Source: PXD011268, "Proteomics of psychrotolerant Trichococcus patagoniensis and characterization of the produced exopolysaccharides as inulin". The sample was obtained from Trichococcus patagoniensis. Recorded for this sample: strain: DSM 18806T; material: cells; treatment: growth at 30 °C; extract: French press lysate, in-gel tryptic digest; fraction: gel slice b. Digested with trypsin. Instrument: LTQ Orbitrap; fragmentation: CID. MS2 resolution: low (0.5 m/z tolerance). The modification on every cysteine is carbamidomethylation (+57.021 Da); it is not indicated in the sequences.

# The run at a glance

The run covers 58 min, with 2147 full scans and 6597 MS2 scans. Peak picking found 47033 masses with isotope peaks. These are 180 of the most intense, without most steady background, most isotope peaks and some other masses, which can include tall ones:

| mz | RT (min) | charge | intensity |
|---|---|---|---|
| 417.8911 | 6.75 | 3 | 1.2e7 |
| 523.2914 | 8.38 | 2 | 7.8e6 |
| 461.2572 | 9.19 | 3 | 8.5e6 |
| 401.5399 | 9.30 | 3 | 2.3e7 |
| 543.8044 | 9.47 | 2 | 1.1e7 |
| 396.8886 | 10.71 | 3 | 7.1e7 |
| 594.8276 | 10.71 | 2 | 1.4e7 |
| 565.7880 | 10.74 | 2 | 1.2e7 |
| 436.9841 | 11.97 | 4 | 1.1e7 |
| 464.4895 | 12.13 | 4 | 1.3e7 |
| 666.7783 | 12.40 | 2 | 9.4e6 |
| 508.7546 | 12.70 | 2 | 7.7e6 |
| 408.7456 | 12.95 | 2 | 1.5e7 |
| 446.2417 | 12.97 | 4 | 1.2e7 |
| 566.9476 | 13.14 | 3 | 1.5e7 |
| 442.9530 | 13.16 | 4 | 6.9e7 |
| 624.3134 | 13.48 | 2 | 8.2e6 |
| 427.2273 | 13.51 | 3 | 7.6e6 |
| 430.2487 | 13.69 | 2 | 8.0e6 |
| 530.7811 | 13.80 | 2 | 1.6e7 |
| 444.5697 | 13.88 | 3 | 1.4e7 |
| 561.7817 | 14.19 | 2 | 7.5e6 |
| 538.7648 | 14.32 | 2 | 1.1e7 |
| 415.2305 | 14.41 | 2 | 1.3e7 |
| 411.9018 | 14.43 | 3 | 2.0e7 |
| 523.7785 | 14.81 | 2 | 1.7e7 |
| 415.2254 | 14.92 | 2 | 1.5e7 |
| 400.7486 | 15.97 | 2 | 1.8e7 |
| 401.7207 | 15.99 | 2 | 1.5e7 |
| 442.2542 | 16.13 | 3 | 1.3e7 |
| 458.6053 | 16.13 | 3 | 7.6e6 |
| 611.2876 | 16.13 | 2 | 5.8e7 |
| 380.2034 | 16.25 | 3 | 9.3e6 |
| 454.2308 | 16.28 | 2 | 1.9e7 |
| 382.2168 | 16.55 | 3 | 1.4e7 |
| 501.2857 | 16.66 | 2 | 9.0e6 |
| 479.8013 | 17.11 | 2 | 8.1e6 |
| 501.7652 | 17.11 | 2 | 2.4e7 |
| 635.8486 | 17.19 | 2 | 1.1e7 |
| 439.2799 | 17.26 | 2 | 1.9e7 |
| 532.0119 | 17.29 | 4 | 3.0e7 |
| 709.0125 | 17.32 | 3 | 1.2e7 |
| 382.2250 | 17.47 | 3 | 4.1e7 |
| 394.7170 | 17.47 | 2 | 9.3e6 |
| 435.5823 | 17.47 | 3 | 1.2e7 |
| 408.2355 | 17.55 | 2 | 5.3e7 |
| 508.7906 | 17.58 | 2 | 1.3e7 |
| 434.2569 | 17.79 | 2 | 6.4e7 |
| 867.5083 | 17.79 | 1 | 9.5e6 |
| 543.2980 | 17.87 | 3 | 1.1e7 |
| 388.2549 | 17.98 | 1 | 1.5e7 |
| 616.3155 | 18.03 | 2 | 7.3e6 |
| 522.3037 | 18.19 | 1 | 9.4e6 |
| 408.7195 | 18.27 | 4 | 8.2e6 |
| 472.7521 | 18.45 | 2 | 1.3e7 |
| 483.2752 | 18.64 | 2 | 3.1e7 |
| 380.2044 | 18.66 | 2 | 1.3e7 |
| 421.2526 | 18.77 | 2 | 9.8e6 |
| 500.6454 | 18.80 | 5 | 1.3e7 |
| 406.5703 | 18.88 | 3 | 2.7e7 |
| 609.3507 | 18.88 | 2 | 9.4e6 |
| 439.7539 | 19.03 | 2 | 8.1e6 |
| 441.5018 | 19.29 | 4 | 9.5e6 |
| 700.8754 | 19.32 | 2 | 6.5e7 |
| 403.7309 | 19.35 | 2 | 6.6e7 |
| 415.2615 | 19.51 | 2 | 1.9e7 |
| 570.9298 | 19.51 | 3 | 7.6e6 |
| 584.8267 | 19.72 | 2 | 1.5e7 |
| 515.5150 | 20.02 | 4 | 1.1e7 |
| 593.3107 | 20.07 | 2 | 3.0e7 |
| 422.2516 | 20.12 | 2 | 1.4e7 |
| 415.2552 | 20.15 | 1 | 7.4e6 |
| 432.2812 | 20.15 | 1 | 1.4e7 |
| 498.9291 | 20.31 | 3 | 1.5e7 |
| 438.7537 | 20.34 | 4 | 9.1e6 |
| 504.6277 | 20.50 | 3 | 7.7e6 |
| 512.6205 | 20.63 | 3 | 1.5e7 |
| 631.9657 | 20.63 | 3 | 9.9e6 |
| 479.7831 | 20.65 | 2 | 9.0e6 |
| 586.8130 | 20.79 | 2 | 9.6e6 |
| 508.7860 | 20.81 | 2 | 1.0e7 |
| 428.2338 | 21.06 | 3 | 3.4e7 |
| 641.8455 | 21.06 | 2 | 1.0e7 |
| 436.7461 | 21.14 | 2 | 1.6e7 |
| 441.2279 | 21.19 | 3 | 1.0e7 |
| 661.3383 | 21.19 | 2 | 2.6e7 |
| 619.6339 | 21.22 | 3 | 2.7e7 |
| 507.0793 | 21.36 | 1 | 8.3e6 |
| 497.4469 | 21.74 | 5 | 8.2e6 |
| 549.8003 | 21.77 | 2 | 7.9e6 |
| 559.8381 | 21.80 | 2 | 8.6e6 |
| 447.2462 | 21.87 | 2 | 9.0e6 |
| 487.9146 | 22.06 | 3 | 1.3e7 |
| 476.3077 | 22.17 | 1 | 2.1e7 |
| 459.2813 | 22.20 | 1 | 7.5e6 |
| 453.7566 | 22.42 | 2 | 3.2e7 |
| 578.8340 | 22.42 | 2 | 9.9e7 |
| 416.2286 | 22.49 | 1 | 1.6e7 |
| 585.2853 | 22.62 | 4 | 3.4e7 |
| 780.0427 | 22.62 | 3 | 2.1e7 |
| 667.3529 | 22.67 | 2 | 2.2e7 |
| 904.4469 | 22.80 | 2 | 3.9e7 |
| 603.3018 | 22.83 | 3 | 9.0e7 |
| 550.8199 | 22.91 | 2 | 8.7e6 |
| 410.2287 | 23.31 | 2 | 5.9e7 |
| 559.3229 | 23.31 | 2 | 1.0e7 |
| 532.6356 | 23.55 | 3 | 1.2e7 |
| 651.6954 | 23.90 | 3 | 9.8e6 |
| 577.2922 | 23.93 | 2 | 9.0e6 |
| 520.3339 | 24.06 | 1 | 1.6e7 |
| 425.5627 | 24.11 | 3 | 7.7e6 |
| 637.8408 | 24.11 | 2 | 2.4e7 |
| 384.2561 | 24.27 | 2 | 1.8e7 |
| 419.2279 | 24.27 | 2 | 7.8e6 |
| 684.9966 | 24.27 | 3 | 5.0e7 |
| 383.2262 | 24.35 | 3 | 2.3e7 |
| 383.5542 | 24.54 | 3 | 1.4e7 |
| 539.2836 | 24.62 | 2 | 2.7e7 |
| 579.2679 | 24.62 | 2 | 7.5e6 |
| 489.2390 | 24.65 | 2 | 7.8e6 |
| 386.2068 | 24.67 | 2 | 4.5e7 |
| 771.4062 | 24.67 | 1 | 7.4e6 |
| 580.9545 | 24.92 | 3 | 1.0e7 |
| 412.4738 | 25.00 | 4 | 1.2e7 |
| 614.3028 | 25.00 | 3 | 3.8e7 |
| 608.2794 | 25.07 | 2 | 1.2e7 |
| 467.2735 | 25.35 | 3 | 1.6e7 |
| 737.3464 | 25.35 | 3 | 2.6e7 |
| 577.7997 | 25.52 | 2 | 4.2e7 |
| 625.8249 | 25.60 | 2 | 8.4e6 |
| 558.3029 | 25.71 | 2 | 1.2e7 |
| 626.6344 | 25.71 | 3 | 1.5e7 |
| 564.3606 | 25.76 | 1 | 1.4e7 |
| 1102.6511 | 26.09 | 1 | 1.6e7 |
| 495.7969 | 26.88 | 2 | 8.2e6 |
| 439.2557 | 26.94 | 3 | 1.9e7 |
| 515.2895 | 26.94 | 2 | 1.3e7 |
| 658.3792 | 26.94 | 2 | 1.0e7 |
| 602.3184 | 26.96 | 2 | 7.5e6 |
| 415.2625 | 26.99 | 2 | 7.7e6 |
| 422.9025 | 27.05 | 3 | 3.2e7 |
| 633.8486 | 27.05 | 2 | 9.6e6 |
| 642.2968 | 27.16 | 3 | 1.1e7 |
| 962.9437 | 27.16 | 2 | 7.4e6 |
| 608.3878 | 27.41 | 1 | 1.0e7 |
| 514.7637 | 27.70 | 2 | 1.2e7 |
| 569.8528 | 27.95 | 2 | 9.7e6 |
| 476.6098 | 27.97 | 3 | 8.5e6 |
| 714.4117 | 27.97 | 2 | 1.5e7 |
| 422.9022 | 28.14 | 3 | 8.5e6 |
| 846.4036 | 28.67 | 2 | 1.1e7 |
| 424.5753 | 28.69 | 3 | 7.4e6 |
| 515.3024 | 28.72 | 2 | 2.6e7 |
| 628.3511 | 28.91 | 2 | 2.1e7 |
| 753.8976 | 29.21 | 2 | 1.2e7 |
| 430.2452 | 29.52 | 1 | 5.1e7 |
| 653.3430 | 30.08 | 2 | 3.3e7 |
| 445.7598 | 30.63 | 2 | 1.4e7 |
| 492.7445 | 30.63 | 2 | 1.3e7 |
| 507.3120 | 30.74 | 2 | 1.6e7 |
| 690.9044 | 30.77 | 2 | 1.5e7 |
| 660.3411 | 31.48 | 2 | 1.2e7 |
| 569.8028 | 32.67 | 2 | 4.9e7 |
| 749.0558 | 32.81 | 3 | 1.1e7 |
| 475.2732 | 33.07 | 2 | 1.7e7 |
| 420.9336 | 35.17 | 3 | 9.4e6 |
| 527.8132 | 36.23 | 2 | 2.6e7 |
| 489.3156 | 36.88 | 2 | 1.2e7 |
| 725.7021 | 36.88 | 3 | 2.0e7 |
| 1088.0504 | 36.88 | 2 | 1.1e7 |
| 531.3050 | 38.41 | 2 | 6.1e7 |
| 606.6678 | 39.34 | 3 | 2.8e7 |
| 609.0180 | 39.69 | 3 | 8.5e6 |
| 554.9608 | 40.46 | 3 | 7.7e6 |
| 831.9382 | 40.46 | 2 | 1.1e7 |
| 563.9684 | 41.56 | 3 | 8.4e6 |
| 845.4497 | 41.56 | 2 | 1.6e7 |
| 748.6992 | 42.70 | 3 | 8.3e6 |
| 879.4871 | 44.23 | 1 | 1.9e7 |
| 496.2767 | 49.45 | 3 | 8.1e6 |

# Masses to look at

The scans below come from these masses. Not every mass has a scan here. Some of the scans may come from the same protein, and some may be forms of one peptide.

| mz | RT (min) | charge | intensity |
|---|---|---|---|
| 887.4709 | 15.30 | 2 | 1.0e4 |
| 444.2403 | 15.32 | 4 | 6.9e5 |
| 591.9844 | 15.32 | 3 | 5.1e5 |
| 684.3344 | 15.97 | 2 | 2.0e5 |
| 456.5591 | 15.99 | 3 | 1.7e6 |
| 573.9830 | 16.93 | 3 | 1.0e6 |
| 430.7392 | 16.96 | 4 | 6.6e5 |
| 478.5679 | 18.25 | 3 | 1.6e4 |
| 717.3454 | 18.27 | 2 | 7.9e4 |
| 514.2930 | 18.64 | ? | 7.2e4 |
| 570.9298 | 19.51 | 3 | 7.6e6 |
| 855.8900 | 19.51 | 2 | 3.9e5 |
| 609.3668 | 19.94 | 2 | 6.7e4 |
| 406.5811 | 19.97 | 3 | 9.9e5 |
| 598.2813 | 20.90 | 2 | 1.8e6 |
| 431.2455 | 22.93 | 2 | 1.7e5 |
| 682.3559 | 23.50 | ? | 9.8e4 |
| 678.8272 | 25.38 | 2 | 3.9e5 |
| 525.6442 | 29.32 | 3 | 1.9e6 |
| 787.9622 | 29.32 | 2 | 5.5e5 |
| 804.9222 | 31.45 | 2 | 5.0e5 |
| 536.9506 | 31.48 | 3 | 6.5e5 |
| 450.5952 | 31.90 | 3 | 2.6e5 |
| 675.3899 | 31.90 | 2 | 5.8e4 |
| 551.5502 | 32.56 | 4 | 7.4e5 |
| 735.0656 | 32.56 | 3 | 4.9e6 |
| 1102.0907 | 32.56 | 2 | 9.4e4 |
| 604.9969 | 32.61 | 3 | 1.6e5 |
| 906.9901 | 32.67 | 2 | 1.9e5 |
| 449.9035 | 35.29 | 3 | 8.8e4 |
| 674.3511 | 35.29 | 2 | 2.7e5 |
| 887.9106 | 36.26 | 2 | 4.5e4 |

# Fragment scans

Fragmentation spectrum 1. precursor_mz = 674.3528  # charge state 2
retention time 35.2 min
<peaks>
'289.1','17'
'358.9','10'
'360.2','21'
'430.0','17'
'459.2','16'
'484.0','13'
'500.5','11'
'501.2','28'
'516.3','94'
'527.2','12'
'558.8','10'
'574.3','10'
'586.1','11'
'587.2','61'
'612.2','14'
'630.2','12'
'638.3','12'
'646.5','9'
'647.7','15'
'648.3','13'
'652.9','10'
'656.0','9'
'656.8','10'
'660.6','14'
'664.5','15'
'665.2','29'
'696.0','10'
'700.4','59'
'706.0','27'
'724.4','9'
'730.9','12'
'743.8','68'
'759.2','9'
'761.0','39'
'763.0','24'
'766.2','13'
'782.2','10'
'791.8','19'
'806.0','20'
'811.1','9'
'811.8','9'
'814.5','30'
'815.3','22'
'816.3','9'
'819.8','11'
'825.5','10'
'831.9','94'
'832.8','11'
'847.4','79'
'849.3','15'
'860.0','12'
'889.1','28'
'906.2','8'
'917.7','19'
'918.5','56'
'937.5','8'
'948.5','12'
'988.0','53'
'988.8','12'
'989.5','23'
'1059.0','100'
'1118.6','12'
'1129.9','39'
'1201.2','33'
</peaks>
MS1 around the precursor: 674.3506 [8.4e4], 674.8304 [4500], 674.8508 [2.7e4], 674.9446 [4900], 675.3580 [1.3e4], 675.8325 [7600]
Assigned peaks: y3 289.1, y4 360.2, y5 459.2, y6 516.3, y7 587.2, y8 700.4, y9 847.4, y10 918.5, y11 989.5, y12 1118.6, b3 358.9, b4 430.0, b5 501.2, b6 648.3, b7 761.0, b9 889.1, b13 1201.2, b5-NH3 484.0, b6-H2O 630.2, b8-NH3 815.3, prec-H2O²⁺ 665.2, b8-NH3 isotope 816.3
Call: DNEAAFLAGVAAAK
Probability correct: 0.99
Protein: Nucleoside-binding protein (C8U37_10728, A0A2T5ILG2)

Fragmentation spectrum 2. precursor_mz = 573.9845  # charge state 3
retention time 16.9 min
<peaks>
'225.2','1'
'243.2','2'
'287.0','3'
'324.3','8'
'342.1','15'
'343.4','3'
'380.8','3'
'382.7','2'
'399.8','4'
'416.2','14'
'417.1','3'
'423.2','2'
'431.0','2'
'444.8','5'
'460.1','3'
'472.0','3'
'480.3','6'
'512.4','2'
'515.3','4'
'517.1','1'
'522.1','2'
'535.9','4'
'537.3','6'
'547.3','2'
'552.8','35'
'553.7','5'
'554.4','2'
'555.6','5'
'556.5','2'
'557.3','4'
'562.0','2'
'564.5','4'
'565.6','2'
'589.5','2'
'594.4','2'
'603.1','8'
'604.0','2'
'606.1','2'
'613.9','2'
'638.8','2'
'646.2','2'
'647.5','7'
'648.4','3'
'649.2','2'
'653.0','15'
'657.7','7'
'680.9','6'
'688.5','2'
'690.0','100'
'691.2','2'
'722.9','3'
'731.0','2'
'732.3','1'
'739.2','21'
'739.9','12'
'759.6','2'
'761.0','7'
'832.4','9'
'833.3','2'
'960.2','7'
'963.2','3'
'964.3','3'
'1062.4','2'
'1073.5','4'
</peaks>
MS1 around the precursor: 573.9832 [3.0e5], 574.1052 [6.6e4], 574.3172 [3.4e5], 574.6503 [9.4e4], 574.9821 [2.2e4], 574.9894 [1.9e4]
Assigned peaks: y4 416.2, y5 515.3, y8 832.4, y10 1073.5, y10²⁺ 537.3, y13²⁺ 690.0, y14²⁺ 739.2, b3 243.2, b4 342.1, b8²⁺ 380.8, b9²⁺ 444.8, b10²⁺ 480.3, b12²⁺ 603.1, b13²⁺ 653.0, y4 isotope 417.1, y8 isotope 833.3
Call: GGKVPAHIQAM(ox)VVPGSR
Probability correct: 0.99
Protein: 3-isopropylmalate dehydratase large subunit (leuC, A0A2T5IAZ2)

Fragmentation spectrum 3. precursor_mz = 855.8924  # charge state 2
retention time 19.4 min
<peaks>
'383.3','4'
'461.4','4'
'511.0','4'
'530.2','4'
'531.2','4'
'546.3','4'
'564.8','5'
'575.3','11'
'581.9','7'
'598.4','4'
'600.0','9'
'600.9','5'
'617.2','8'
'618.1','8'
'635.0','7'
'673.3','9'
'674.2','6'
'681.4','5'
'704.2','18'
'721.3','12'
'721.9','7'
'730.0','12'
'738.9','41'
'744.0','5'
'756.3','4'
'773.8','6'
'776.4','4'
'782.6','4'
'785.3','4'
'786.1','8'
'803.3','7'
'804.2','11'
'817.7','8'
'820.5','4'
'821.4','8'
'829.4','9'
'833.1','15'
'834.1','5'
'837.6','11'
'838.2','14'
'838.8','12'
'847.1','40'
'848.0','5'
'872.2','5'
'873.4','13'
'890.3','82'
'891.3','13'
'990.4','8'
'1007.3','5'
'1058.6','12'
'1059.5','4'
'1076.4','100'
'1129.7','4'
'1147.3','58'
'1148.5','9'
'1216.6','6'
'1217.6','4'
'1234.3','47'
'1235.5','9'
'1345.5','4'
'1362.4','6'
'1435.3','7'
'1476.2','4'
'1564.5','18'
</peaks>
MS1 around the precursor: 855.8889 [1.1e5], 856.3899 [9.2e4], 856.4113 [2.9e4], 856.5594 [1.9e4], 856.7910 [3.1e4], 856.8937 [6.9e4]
Assigned peaks: y4 461.4, y5 575.3, y6 704.2, y7 833.1, y8 890.3, y9 1076.4, y10 1147.3, y11 1234.3, y12 1362.4, y13²⁺ 738.9, b6 635.0, b9 1007.3, b13 1435.3, b14 1564.5, y8-H2O 872.2, y8-NH3 873.4, y12-NH3 1345.5, b6-H2O 617.2, b6-NH3 618.1, b7-NH3 804.2, b9-NH3 990.4, prec-H2O²⁺ 847.1, y7 isotope 834.1, y8 isotope 891.3, y10 isotope 1148.5, y11 isotope 1235.5
Call: SFNQSAWGEENGKEK
Probability correct: 0.99
Protein: Nucleoside-binding protein (C8U37_10728, A0A2T5ILG2)

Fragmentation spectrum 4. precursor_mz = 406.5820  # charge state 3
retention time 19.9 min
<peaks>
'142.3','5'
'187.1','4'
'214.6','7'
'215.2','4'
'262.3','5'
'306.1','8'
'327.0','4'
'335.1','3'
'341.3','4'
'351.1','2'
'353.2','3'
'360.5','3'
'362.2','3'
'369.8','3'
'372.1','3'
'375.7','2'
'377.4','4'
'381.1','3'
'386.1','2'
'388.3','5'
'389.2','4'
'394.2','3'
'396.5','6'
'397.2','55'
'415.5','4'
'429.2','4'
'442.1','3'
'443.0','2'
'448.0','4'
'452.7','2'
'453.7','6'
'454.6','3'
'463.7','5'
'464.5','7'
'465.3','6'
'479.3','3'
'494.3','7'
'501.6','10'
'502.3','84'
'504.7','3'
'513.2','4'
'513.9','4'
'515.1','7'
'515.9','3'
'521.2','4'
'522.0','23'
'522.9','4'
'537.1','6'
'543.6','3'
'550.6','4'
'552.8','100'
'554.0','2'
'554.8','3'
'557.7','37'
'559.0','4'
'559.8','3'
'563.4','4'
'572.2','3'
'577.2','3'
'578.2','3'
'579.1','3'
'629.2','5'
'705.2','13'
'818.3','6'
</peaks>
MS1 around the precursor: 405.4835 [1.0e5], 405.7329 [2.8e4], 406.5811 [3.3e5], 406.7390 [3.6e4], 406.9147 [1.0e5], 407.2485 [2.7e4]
Assigned peaks: y3 381.1, y5 537.1, y7 705.2, y8 818.3, y10²⁺ 502.3, y11²⁺ 552.8, b5 513.2
Call: ITGKLPAGVYAK
Probability correct: 0.99
Protein: 3-isopropylmalate dehydratase large subunit (leuC, A0A2T5IAZ2)

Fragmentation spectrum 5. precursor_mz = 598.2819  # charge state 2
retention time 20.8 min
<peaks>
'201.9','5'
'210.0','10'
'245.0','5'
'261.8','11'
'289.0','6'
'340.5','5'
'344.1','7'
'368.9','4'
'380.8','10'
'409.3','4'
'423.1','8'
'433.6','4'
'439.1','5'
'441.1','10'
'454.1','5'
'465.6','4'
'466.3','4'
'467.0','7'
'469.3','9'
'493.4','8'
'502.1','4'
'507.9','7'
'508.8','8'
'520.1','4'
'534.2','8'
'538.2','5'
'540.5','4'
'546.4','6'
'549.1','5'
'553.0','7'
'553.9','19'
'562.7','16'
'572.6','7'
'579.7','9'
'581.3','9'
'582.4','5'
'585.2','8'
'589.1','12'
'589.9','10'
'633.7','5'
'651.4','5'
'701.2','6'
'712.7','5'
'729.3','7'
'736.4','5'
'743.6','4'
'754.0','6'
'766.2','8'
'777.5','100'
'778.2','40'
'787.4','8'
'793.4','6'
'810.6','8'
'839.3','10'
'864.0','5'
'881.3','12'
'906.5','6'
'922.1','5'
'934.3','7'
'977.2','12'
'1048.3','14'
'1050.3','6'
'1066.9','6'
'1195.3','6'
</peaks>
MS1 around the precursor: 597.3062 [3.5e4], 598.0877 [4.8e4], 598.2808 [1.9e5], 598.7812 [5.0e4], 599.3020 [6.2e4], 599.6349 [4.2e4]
Assigned peaks: none made
Call: none found

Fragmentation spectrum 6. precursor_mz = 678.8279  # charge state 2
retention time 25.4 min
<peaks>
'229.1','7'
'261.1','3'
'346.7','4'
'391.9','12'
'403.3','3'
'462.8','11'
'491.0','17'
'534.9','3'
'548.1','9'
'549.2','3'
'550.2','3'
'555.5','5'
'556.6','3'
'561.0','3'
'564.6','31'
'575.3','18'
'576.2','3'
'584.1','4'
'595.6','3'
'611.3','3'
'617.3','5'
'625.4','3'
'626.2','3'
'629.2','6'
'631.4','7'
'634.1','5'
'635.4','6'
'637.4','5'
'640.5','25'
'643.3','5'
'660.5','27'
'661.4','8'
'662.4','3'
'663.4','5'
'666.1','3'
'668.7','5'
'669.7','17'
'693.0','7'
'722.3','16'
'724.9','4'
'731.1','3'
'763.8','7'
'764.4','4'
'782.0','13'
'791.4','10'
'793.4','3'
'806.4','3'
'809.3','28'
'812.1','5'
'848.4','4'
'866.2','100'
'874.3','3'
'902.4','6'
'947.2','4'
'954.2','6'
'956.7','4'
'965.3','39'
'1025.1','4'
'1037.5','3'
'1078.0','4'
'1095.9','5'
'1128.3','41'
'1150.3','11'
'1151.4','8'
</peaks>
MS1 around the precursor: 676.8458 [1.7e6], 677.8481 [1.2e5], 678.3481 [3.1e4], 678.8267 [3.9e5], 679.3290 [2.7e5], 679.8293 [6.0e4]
Assigned peaks: y3 261.1, y7 575.3, y8 722.3, y9 809.3, y10 866.2, y11 965.3, y12 1128.3, y12²⁺ 564.6, b2 229.1, b3 391.9, b4 491.0, b5 548.1, b7 782.0, b9 954.2, y11-H2O 947.2, b6-H2O 617.3, prec-H2O²⁺ 669.7, b5 isotope 549.2, y7 isotope 576.2
Call: VEYVGSFGDAAGGK
Probability correct: 0.99
Protein: Nucleoside-binding protein (C8U37_10728, A0A2T5ILG2)

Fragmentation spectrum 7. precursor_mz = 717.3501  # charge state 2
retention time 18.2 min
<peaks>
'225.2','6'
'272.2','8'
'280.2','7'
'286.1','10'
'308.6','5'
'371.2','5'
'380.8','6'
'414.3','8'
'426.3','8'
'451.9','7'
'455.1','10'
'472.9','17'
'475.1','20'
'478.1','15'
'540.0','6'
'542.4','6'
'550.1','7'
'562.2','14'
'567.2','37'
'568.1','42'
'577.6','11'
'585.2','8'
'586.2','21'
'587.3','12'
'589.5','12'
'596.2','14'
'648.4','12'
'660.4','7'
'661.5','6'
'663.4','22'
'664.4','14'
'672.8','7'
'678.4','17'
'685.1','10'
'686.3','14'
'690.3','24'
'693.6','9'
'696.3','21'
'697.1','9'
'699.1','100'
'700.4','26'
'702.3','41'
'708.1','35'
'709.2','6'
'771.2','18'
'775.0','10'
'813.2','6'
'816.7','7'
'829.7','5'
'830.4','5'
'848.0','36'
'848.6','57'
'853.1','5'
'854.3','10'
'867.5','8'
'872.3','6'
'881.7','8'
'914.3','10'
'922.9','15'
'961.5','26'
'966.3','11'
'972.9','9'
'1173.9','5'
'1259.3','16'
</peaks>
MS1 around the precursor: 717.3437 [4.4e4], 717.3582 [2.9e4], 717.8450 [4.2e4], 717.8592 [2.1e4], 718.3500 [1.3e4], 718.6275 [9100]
Assigned peaks: y4 475.1, y5 562.2, y6 663.4, y8 848.6, y9 961.5, y11²⁺ 596.2, b5 586.2, b7 771.2, b8 872.3, y2-H2O 286.1, y8-H2O 830.4, b2-H2O 225.2, b4-H2O 455.1, b5-H2O 568.1, b6-H2O 696.3, b8-H2O 854.3, a6 686.3, prec-H2O²⁺ 708.1, b6-H2O isotope 697.1
Call: ELTELQGTSGNER
Probability correct: 0.99
Protein: Glutamyl aminopeptidase (C8U37_10145, A0A2T5IQW5)

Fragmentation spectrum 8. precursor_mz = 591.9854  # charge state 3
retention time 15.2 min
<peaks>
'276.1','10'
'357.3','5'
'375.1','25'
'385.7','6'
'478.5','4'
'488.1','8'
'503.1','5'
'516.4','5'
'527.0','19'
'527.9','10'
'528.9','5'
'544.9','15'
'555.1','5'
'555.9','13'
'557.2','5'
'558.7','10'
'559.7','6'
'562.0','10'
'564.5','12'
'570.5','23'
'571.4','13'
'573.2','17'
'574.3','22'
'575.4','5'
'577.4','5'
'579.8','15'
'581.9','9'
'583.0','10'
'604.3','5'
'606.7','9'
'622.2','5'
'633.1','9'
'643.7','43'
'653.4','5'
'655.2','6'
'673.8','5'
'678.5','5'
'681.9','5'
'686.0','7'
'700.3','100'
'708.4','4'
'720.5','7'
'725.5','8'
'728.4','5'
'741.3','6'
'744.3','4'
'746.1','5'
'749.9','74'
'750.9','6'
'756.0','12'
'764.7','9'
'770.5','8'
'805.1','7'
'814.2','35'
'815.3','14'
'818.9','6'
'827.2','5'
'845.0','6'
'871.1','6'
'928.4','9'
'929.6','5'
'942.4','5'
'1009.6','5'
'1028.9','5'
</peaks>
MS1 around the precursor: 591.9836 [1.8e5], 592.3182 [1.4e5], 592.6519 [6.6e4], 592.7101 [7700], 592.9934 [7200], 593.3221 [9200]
Assigned peaks: y6 562.0, y7 633.1, y8²⁺ 385.7, y11²⁺ 544.9, y13²⁺ 643.7, y14²⁺ 700.3, y15²⁺ 749.9, b2 276.1, b3 375.1, b4 488.1, b11²⁺ 606.7, b15²⁺ 764.7, b15-H2O²⁺ 756.0, y16²⁺ or b16²⁺ 814.2
Call: M(ox)KVIVVGCTHAGTSAVK
Probability correct: 0.99
Protein: NADPH-dependent 2,4-dienoyl-CoA reductase/sulfur reductase-like enzyme (C8U37_10186, A0A2T5IR02)

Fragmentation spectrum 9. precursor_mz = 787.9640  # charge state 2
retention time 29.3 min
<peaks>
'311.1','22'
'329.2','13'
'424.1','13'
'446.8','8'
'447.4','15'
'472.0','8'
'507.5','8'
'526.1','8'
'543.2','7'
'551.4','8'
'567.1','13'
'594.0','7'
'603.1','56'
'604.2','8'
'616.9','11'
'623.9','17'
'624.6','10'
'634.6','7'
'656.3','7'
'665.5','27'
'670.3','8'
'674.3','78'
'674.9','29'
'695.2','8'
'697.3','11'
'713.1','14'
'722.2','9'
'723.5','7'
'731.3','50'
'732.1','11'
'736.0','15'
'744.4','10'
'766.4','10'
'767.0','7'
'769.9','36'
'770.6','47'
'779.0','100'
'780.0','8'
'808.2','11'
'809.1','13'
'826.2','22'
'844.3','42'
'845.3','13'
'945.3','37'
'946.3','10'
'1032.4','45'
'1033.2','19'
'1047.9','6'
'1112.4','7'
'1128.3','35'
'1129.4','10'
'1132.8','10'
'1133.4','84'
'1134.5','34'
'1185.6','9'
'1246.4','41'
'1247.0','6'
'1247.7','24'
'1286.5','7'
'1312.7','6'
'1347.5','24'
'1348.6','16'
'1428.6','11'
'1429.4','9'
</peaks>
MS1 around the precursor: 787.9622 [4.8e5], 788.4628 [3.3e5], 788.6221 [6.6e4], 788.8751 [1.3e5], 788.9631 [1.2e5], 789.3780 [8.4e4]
Assigned peaks: y5 446.8, y7 603.1, y10 945.3, y11 1032.4, y12 1133.4, y12²⁺ 567.1, y13 1246.4, y13²⁺ 623.9, y14 1347.5, y14²⁺ 674.3, b3 329.2, b5 543.2, b11 1128.3, b12 1185.6, b13 1286.5, b15 1428.6, y11-H2O²⁺ 507.5, b3-H2O 311.1, b4-H2O 424.1, b5-NH3 526.1, b7-H2O 713.1, y8 or b7 731.3, b8-H2O or y9-H2O 826.2, y9 or b8 844.3, prec-H2O²⁺ 779.0, y7 isotope 604.2, y10 isotope 946.3, y11 isotope 1033.2, b11 isotope 1129.4, y12 isotope 1134.5, y14 isotope 1348.6, b15 isotope 1429.4
Call: NLTLTSTLKGVGTAAK
Probability correct: 0.99
Protein: Nucleoside-binding protein (C8U37_10728, A0A2T5ILG2)

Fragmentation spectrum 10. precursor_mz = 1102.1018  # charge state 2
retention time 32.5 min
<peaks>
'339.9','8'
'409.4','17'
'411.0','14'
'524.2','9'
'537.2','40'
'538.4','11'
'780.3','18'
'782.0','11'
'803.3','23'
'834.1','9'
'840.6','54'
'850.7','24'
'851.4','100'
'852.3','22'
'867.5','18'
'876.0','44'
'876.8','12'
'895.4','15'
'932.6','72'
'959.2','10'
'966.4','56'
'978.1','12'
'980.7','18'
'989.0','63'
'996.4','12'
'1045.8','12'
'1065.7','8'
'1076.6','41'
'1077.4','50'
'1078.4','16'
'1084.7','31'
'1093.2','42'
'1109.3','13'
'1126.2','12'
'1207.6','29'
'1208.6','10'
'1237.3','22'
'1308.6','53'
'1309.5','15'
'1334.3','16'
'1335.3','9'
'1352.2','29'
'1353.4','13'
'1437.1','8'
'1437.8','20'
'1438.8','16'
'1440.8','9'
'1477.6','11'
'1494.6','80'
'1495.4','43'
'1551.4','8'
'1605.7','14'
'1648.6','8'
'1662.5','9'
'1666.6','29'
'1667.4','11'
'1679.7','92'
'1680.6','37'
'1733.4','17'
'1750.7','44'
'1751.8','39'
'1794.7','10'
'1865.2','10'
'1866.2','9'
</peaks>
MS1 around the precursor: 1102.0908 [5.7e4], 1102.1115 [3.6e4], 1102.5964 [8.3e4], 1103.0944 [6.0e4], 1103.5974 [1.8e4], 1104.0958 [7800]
Assigned peaks: y4 537.2, y6 780.3, y7 851.4, y8 966.4, y10 1207.6, y11 1308.6, y13 1494.6, y15 1679.7, y15²⁺ 840.6, y16 1750.7, y16²⁺ 876.0, y17²⁺ 932.6, y18²⁺ 989.0, y19²⁺ 1045.8, b5 524.2, b9 895.4, b10 996.4, y9-NH3 1077.4, y13-NH3 1477.6, y14-NH3 1605.7, prec-H2O²⁺ 1093.2, y4 isotope 538.4, y7 isotope 852.3, y9-NH3 isotope 1078.4, y10 isotope 1208.6, y11 isotope 1309.5, y13 isotope 1495.4, y15 isotope 1680.6, y16 isotope 1751.8
Call: ILLIAGQGETLQDAQDKAYR
Probability correct: 0.99
Protein: Phosphoribosylamine--glycine ligase (purD, A0A2T5IIJ8)

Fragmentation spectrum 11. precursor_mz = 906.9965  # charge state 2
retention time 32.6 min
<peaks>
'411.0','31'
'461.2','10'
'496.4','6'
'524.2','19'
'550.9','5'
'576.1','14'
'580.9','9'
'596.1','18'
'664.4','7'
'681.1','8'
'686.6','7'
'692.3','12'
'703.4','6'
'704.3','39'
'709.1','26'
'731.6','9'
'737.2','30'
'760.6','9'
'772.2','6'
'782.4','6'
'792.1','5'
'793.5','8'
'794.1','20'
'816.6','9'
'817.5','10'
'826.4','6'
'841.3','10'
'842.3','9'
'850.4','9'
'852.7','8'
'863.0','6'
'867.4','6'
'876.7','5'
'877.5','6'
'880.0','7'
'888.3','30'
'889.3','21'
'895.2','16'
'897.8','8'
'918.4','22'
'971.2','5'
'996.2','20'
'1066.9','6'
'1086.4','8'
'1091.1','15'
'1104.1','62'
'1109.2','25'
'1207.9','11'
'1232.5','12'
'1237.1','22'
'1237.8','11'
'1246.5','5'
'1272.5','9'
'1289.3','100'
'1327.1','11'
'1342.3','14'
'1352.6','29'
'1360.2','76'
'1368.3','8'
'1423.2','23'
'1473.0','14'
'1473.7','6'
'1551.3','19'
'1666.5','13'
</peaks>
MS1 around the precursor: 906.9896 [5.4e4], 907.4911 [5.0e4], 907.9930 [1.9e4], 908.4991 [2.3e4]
Compared with scan 10, the neutral mass is about 390.21 Da lighter. Shared peaks include that scan's b9 and b10. Shifted by that mass, divided by the ion's charge: that scan's y8 to 576.1 (y5 here), y13 to 1104.1 (y10 here), y15 to 1289.3 (y12 here), y16 to 1360.2 (y13 here), y17²⁺ to 737.2 (y14²⁺ here).
Assigned peaks: y5 576.1, y6 704.3, y10 1104.1, y12 1289.3, y13 1360.2, y14²⁺ 737.2, y15²⁺ 793.5, y16²⁺ 850.4, b6 580.9, b7 709.1, b9 895.2, b10 996.2, b11 1109.2, b13 1352.6, b16 1666.5, y10-H2O 1086.4, y13-H2O 1342.3, y16-H2O²⁺ 841.3, b7-NH3 692.3, b5 or y9²⁺ 524.2, a7 or y13²⁺ 681.1, prec-H2O²⁺ 897.8
Call: ILLIAGQGETLQDAQDK
Probability correct: 0.99
Protein: Phosphoribosylamine--glycine ligase (purD, A0A2T5IIJ8)

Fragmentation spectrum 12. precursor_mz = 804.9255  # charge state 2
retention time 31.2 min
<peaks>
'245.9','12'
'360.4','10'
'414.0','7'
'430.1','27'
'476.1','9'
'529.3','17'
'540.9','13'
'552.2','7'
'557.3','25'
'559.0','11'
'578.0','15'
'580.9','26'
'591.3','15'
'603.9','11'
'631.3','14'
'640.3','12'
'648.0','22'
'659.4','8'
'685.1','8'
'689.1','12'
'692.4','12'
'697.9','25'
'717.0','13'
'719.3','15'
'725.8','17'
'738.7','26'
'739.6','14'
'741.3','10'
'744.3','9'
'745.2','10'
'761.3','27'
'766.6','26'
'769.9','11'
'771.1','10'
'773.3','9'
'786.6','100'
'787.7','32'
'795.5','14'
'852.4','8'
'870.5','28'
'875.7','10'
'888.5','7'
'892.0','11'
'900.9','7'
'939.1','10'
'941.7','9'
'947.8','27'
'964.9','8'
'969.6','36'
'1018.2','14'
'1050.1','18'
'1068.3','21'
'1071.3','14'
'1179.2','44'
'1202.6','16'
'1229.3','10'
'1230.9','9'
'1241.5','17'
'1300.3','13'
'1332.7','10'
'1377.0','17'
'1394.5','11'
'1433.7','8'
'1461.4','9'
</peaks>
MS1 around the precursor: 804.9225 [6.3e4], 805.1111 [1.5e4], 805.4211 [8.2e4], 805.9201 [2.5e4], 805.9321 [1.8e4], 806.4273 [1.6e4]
Assigned peaks: y5 640.3, y6 741.3, y7 870.5, y12²⁺ 697.9, b4 430.1, y3-H2O 360.4, y7-H2O 852.4, y8 or b9 969.6
Call: LTQSPLVETVYCAK
Probability correct: 0.99
Protein: Phosphoribosylamine--glycine ligase (purD, A0A2T5IIJ8)

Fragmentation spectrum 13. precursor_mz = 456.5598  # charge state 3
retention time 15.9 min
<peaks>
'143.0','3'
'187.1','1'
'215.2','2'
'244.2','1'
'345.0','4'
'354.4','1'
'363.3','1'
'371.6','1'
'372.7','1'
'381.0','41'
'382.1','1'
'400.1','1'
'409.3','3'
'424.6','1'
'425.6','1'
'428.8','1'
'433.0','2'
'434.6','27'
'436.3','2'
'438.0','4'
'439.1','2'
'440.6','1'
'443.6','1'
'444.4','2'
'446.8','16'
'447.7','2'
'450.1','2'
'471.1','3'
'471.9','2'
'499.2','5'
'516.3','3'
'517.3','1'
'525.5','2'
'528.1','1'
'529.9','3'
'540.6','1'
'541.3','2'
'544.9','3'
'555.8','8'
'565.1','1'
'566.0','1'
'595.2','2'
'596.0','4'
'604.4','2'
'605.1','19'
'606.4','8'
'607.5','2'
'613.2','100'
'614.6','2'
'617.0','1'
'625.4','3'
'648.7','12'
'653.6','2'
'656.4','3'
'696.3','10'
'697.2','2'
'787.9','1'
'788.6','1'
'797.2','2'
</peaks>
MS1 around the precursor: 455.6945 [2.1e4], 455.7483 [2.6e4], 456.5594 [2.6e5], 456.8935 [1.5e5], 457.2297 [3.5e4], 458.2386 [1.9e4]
Assigned peaks: y7²⁺ 434.6, y8²⁺ 499.2, y9²⁺ 555.8, y10²⁺ 613.2, y10³⁺ 409.3, y11²⁺ 648.7, b2 143.0, y10-NH3²⁺ 605.1
Call: AADLECSKQFAK
Probability correct: 0.99
Protein: Phosphoribosylamine--glycine ligase (purD, A0A2T5IIJ8)

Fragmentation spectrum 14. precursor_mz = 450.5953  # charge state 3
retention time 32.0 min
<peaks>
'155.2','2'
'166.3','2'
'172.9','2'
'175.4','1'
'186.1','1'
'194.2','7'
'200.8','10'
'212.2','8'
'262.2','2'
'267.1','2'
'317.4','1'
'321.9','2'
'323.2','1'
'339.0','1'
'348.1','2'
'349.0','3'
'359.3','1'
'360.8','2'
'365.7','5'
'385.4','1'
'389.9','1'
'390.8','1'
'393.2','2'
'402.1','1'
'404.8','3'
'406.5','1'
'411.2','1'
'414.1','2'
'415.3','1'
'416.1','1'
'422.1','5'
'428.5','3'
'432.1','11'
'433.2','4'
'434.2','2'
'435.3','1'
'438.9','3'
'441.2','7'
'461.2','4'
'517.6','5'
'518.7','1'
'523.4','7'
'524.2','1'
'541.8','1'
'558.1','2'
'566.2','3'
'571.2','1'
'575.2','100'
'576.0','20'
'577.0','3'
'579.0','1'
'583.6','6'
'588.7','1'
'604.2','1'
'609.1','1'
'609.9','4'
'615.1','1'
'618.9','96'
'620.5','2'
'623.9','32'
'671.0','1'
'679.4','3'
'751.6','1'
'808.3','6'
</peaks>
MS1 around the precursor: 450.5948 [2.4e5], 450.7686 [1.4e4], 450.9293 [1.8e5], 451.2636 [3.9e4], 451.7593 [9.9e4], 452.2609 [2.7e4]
Assigned peaks: y6 679.4, y7 808.3, y7²⁺ 404.8, y8²⁺ 461.2, y10²⁺ 575.2, y11²⁺ 618.9, b2 200.8
Call: LSDLIEAAKYVK
Probability correct: 0.99
Protein: 3-isopropylmalate dehydratase large subunit (leuC, A0A2T5IAZ2)

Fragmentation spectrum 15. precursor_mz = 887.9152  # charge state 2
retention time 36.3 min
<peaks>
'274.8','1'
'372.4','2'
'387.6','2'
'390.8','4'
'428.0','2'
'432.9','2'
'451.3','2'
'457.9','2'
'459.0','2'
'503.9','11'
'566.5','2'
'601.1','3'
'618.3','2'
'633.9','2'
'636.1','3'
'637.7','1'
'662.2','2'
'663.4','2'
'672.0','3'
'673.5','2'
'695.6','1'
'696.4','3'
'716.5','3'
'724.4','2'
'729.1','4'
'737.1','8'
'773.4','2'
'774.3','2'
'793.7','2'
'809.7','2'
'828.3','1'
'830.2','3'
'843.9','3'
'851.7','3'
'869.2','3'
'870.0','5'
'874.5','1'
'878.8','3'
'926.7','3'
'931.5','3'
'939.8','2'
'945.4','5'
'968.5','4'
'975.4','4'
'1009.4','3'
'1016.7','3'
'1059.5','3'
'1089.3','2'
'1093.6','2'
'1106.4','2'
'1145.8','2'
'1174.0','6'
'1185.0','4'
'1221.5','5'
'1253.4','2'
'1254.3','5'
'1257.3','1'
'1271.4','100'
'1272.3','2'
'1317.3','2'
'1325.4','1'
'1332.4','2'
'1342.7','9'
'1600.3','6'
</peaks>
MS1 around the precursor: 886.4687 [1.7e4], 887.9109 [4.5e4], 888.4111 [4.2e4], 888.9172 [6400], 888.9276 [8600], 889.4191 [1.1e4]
Assigned peaks: y3 451.3, y5 729.1, y6 830.2, y10 1271.4, y10²⁺ 636.1, y11 1342.7, y12²⁺ 737.1, b5 503.9, b6 601.1, b9 945.4, y10-NH3 1254.3, prec-H2O²⁺ 878.8, y10 isotope 1272.3
Call: IGMMAPDQTTYDYLR
Probability correct: 0.99
Protein: 3-isopropylmalate dehydratase large subunit (leuC, A0A2T5IAZ2)

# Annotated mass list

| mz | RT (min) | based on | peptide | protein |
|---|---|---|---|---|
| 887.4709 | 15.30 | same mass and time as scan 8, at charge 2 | M(ox)KVIVVGCTHAGTSAVK | NADPH-dependent 2,4-dienoyl-CoA reductase/sulfur reductase-like enzyme (A0A2T5IR02) |
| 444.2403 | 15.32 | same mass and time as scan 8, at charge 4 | M(ox)KVIVVGCTHAGTSAVK | NADPH-dependent 2,4-dienoyl-CoA reductase/sulfur reductase-like enzyme (A0A2T5IR02) |
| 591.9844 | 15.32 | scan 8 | M(ox)KVIVVGCTHAGTSAVK | NADPH-dependent 2,4-dienoyl-CoA reductase/sulfur reductase-like enzyme (A0A2T5IR02) |
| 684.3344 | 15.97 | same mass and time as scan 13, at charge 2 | AADLECSKQFAK | purD |
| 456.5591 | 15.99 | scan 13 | AADLECSKQFAK | purD |
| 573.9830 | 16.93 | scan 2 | GGKVPAHIQAM(ox)VVPGSR | leuC |
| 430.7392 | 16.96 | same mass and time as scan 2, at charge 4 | GGKVPAHIQAM(ox)VVPGSR | leuC |
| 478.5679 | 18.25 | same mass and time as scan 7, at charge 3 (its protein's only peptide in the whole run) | ELTELQGTSGNER | Glutamyl aminopeptidase (A0A2T5IQW5) (rests on one peptide) |
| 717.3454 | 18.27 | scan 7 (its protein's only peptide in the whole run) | ELTELQGTSGNER | Glutamyl aminopeptidase (A0A2T5IQW5) (rests on one peptide) |
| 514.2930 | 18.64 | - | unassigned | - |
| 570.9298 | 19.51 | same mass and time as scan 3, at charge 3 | SFNQSAWGEENGKEK | Nucleoside-binding protein (A0A2T5ILG2) |
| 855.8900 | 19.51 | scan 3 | SFNQSAWGEENGKEK | Nucleoside-binding protein (A0A2T5ILG2) |
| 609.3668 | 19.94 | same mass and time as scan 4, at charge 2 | ITGKLPAGVYAK | leuC |
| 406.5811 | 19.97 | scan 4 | ITGKLPAGVYAK | leuC |
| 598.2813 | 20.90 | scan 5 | unassigned | - |
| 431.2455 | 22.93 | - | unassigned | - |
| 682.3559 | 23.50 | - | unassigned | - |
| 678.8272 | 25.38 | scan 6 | VEYVGSFGDAAGGK | Nucleoside-binding protein (A0A2T5ILG2) |
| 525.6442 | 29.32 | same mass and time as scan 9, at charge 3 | NLTLTSTLKGVGTAAK | Nucleoside-binding protein (A0A2T5ILG2) |
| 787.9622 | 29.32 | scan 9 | NLTLTSTLKGVGTAAK | Nucleoside-binding protein (A0A2T5ILG2) |
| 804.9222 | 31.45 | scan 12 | LTQSPLVETVYCAK | purD |
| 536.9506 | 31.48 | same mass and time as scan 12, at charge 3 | LTQSPLVETVYCAK | purD |
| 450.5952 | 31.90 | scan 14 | LSDLIEAAKYVK | leuC |
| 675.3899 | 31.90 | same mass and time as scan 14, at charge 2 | LSDLIEAAKYVK | leuC |
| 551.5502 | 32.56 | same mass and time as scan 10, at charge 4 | ILLIAGQGETLQDAQDKAYR | purD |
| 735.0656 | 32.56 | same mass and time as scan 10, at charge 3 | ILLIAGQGETLQDAQDKAYR | purD |
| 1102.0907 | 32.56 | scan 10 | ILLIAGQGETLQDAQDKAYR | purD |
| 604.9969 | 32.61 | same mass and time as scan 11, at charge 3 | ILLIAGQGETLQDAQDK | purD |
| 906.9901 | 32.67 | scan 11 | ILLIAGQGETLQDAQDK | purD |
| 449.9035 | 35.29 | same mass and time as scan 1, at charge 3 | DNEAAFLAGVAAAK | Nucleoside-binding protein (A0A2T5ILG2) |
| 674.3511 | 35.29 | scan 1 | DNEAAFLAGVAAAK | Nucleoside-binding protein (A0A2T5ILG2) |
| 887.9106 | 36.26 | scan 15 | IGMMAPDQTTYDYLR | leuC |

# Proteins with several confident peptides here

- Scans 1, 3, 6 and 9: 4 peptides of Nucleoside-binding protein (C8U37_10728, A0A2T5ILG2). These scans cover residues 63-77, 150-163, 203-216 and 281-296 of its 357 residues.
- Scans 2, 4, 14 and 15: 4 peptides of 3-isopropylmalate dehydratase large subunit (leuC, A0A2T5IAZ2). These scans cover residues 169-180, 229-243 and 342-370 of its 462 residues.
- Scans 10, 11, 12 and 13: 4 peptides of Phosphoribosylamine--glycine ligase (purD, A0A2T5IIJ8). These scans cover residues 19-32, 97-108 and 379-398 of its 424 residues.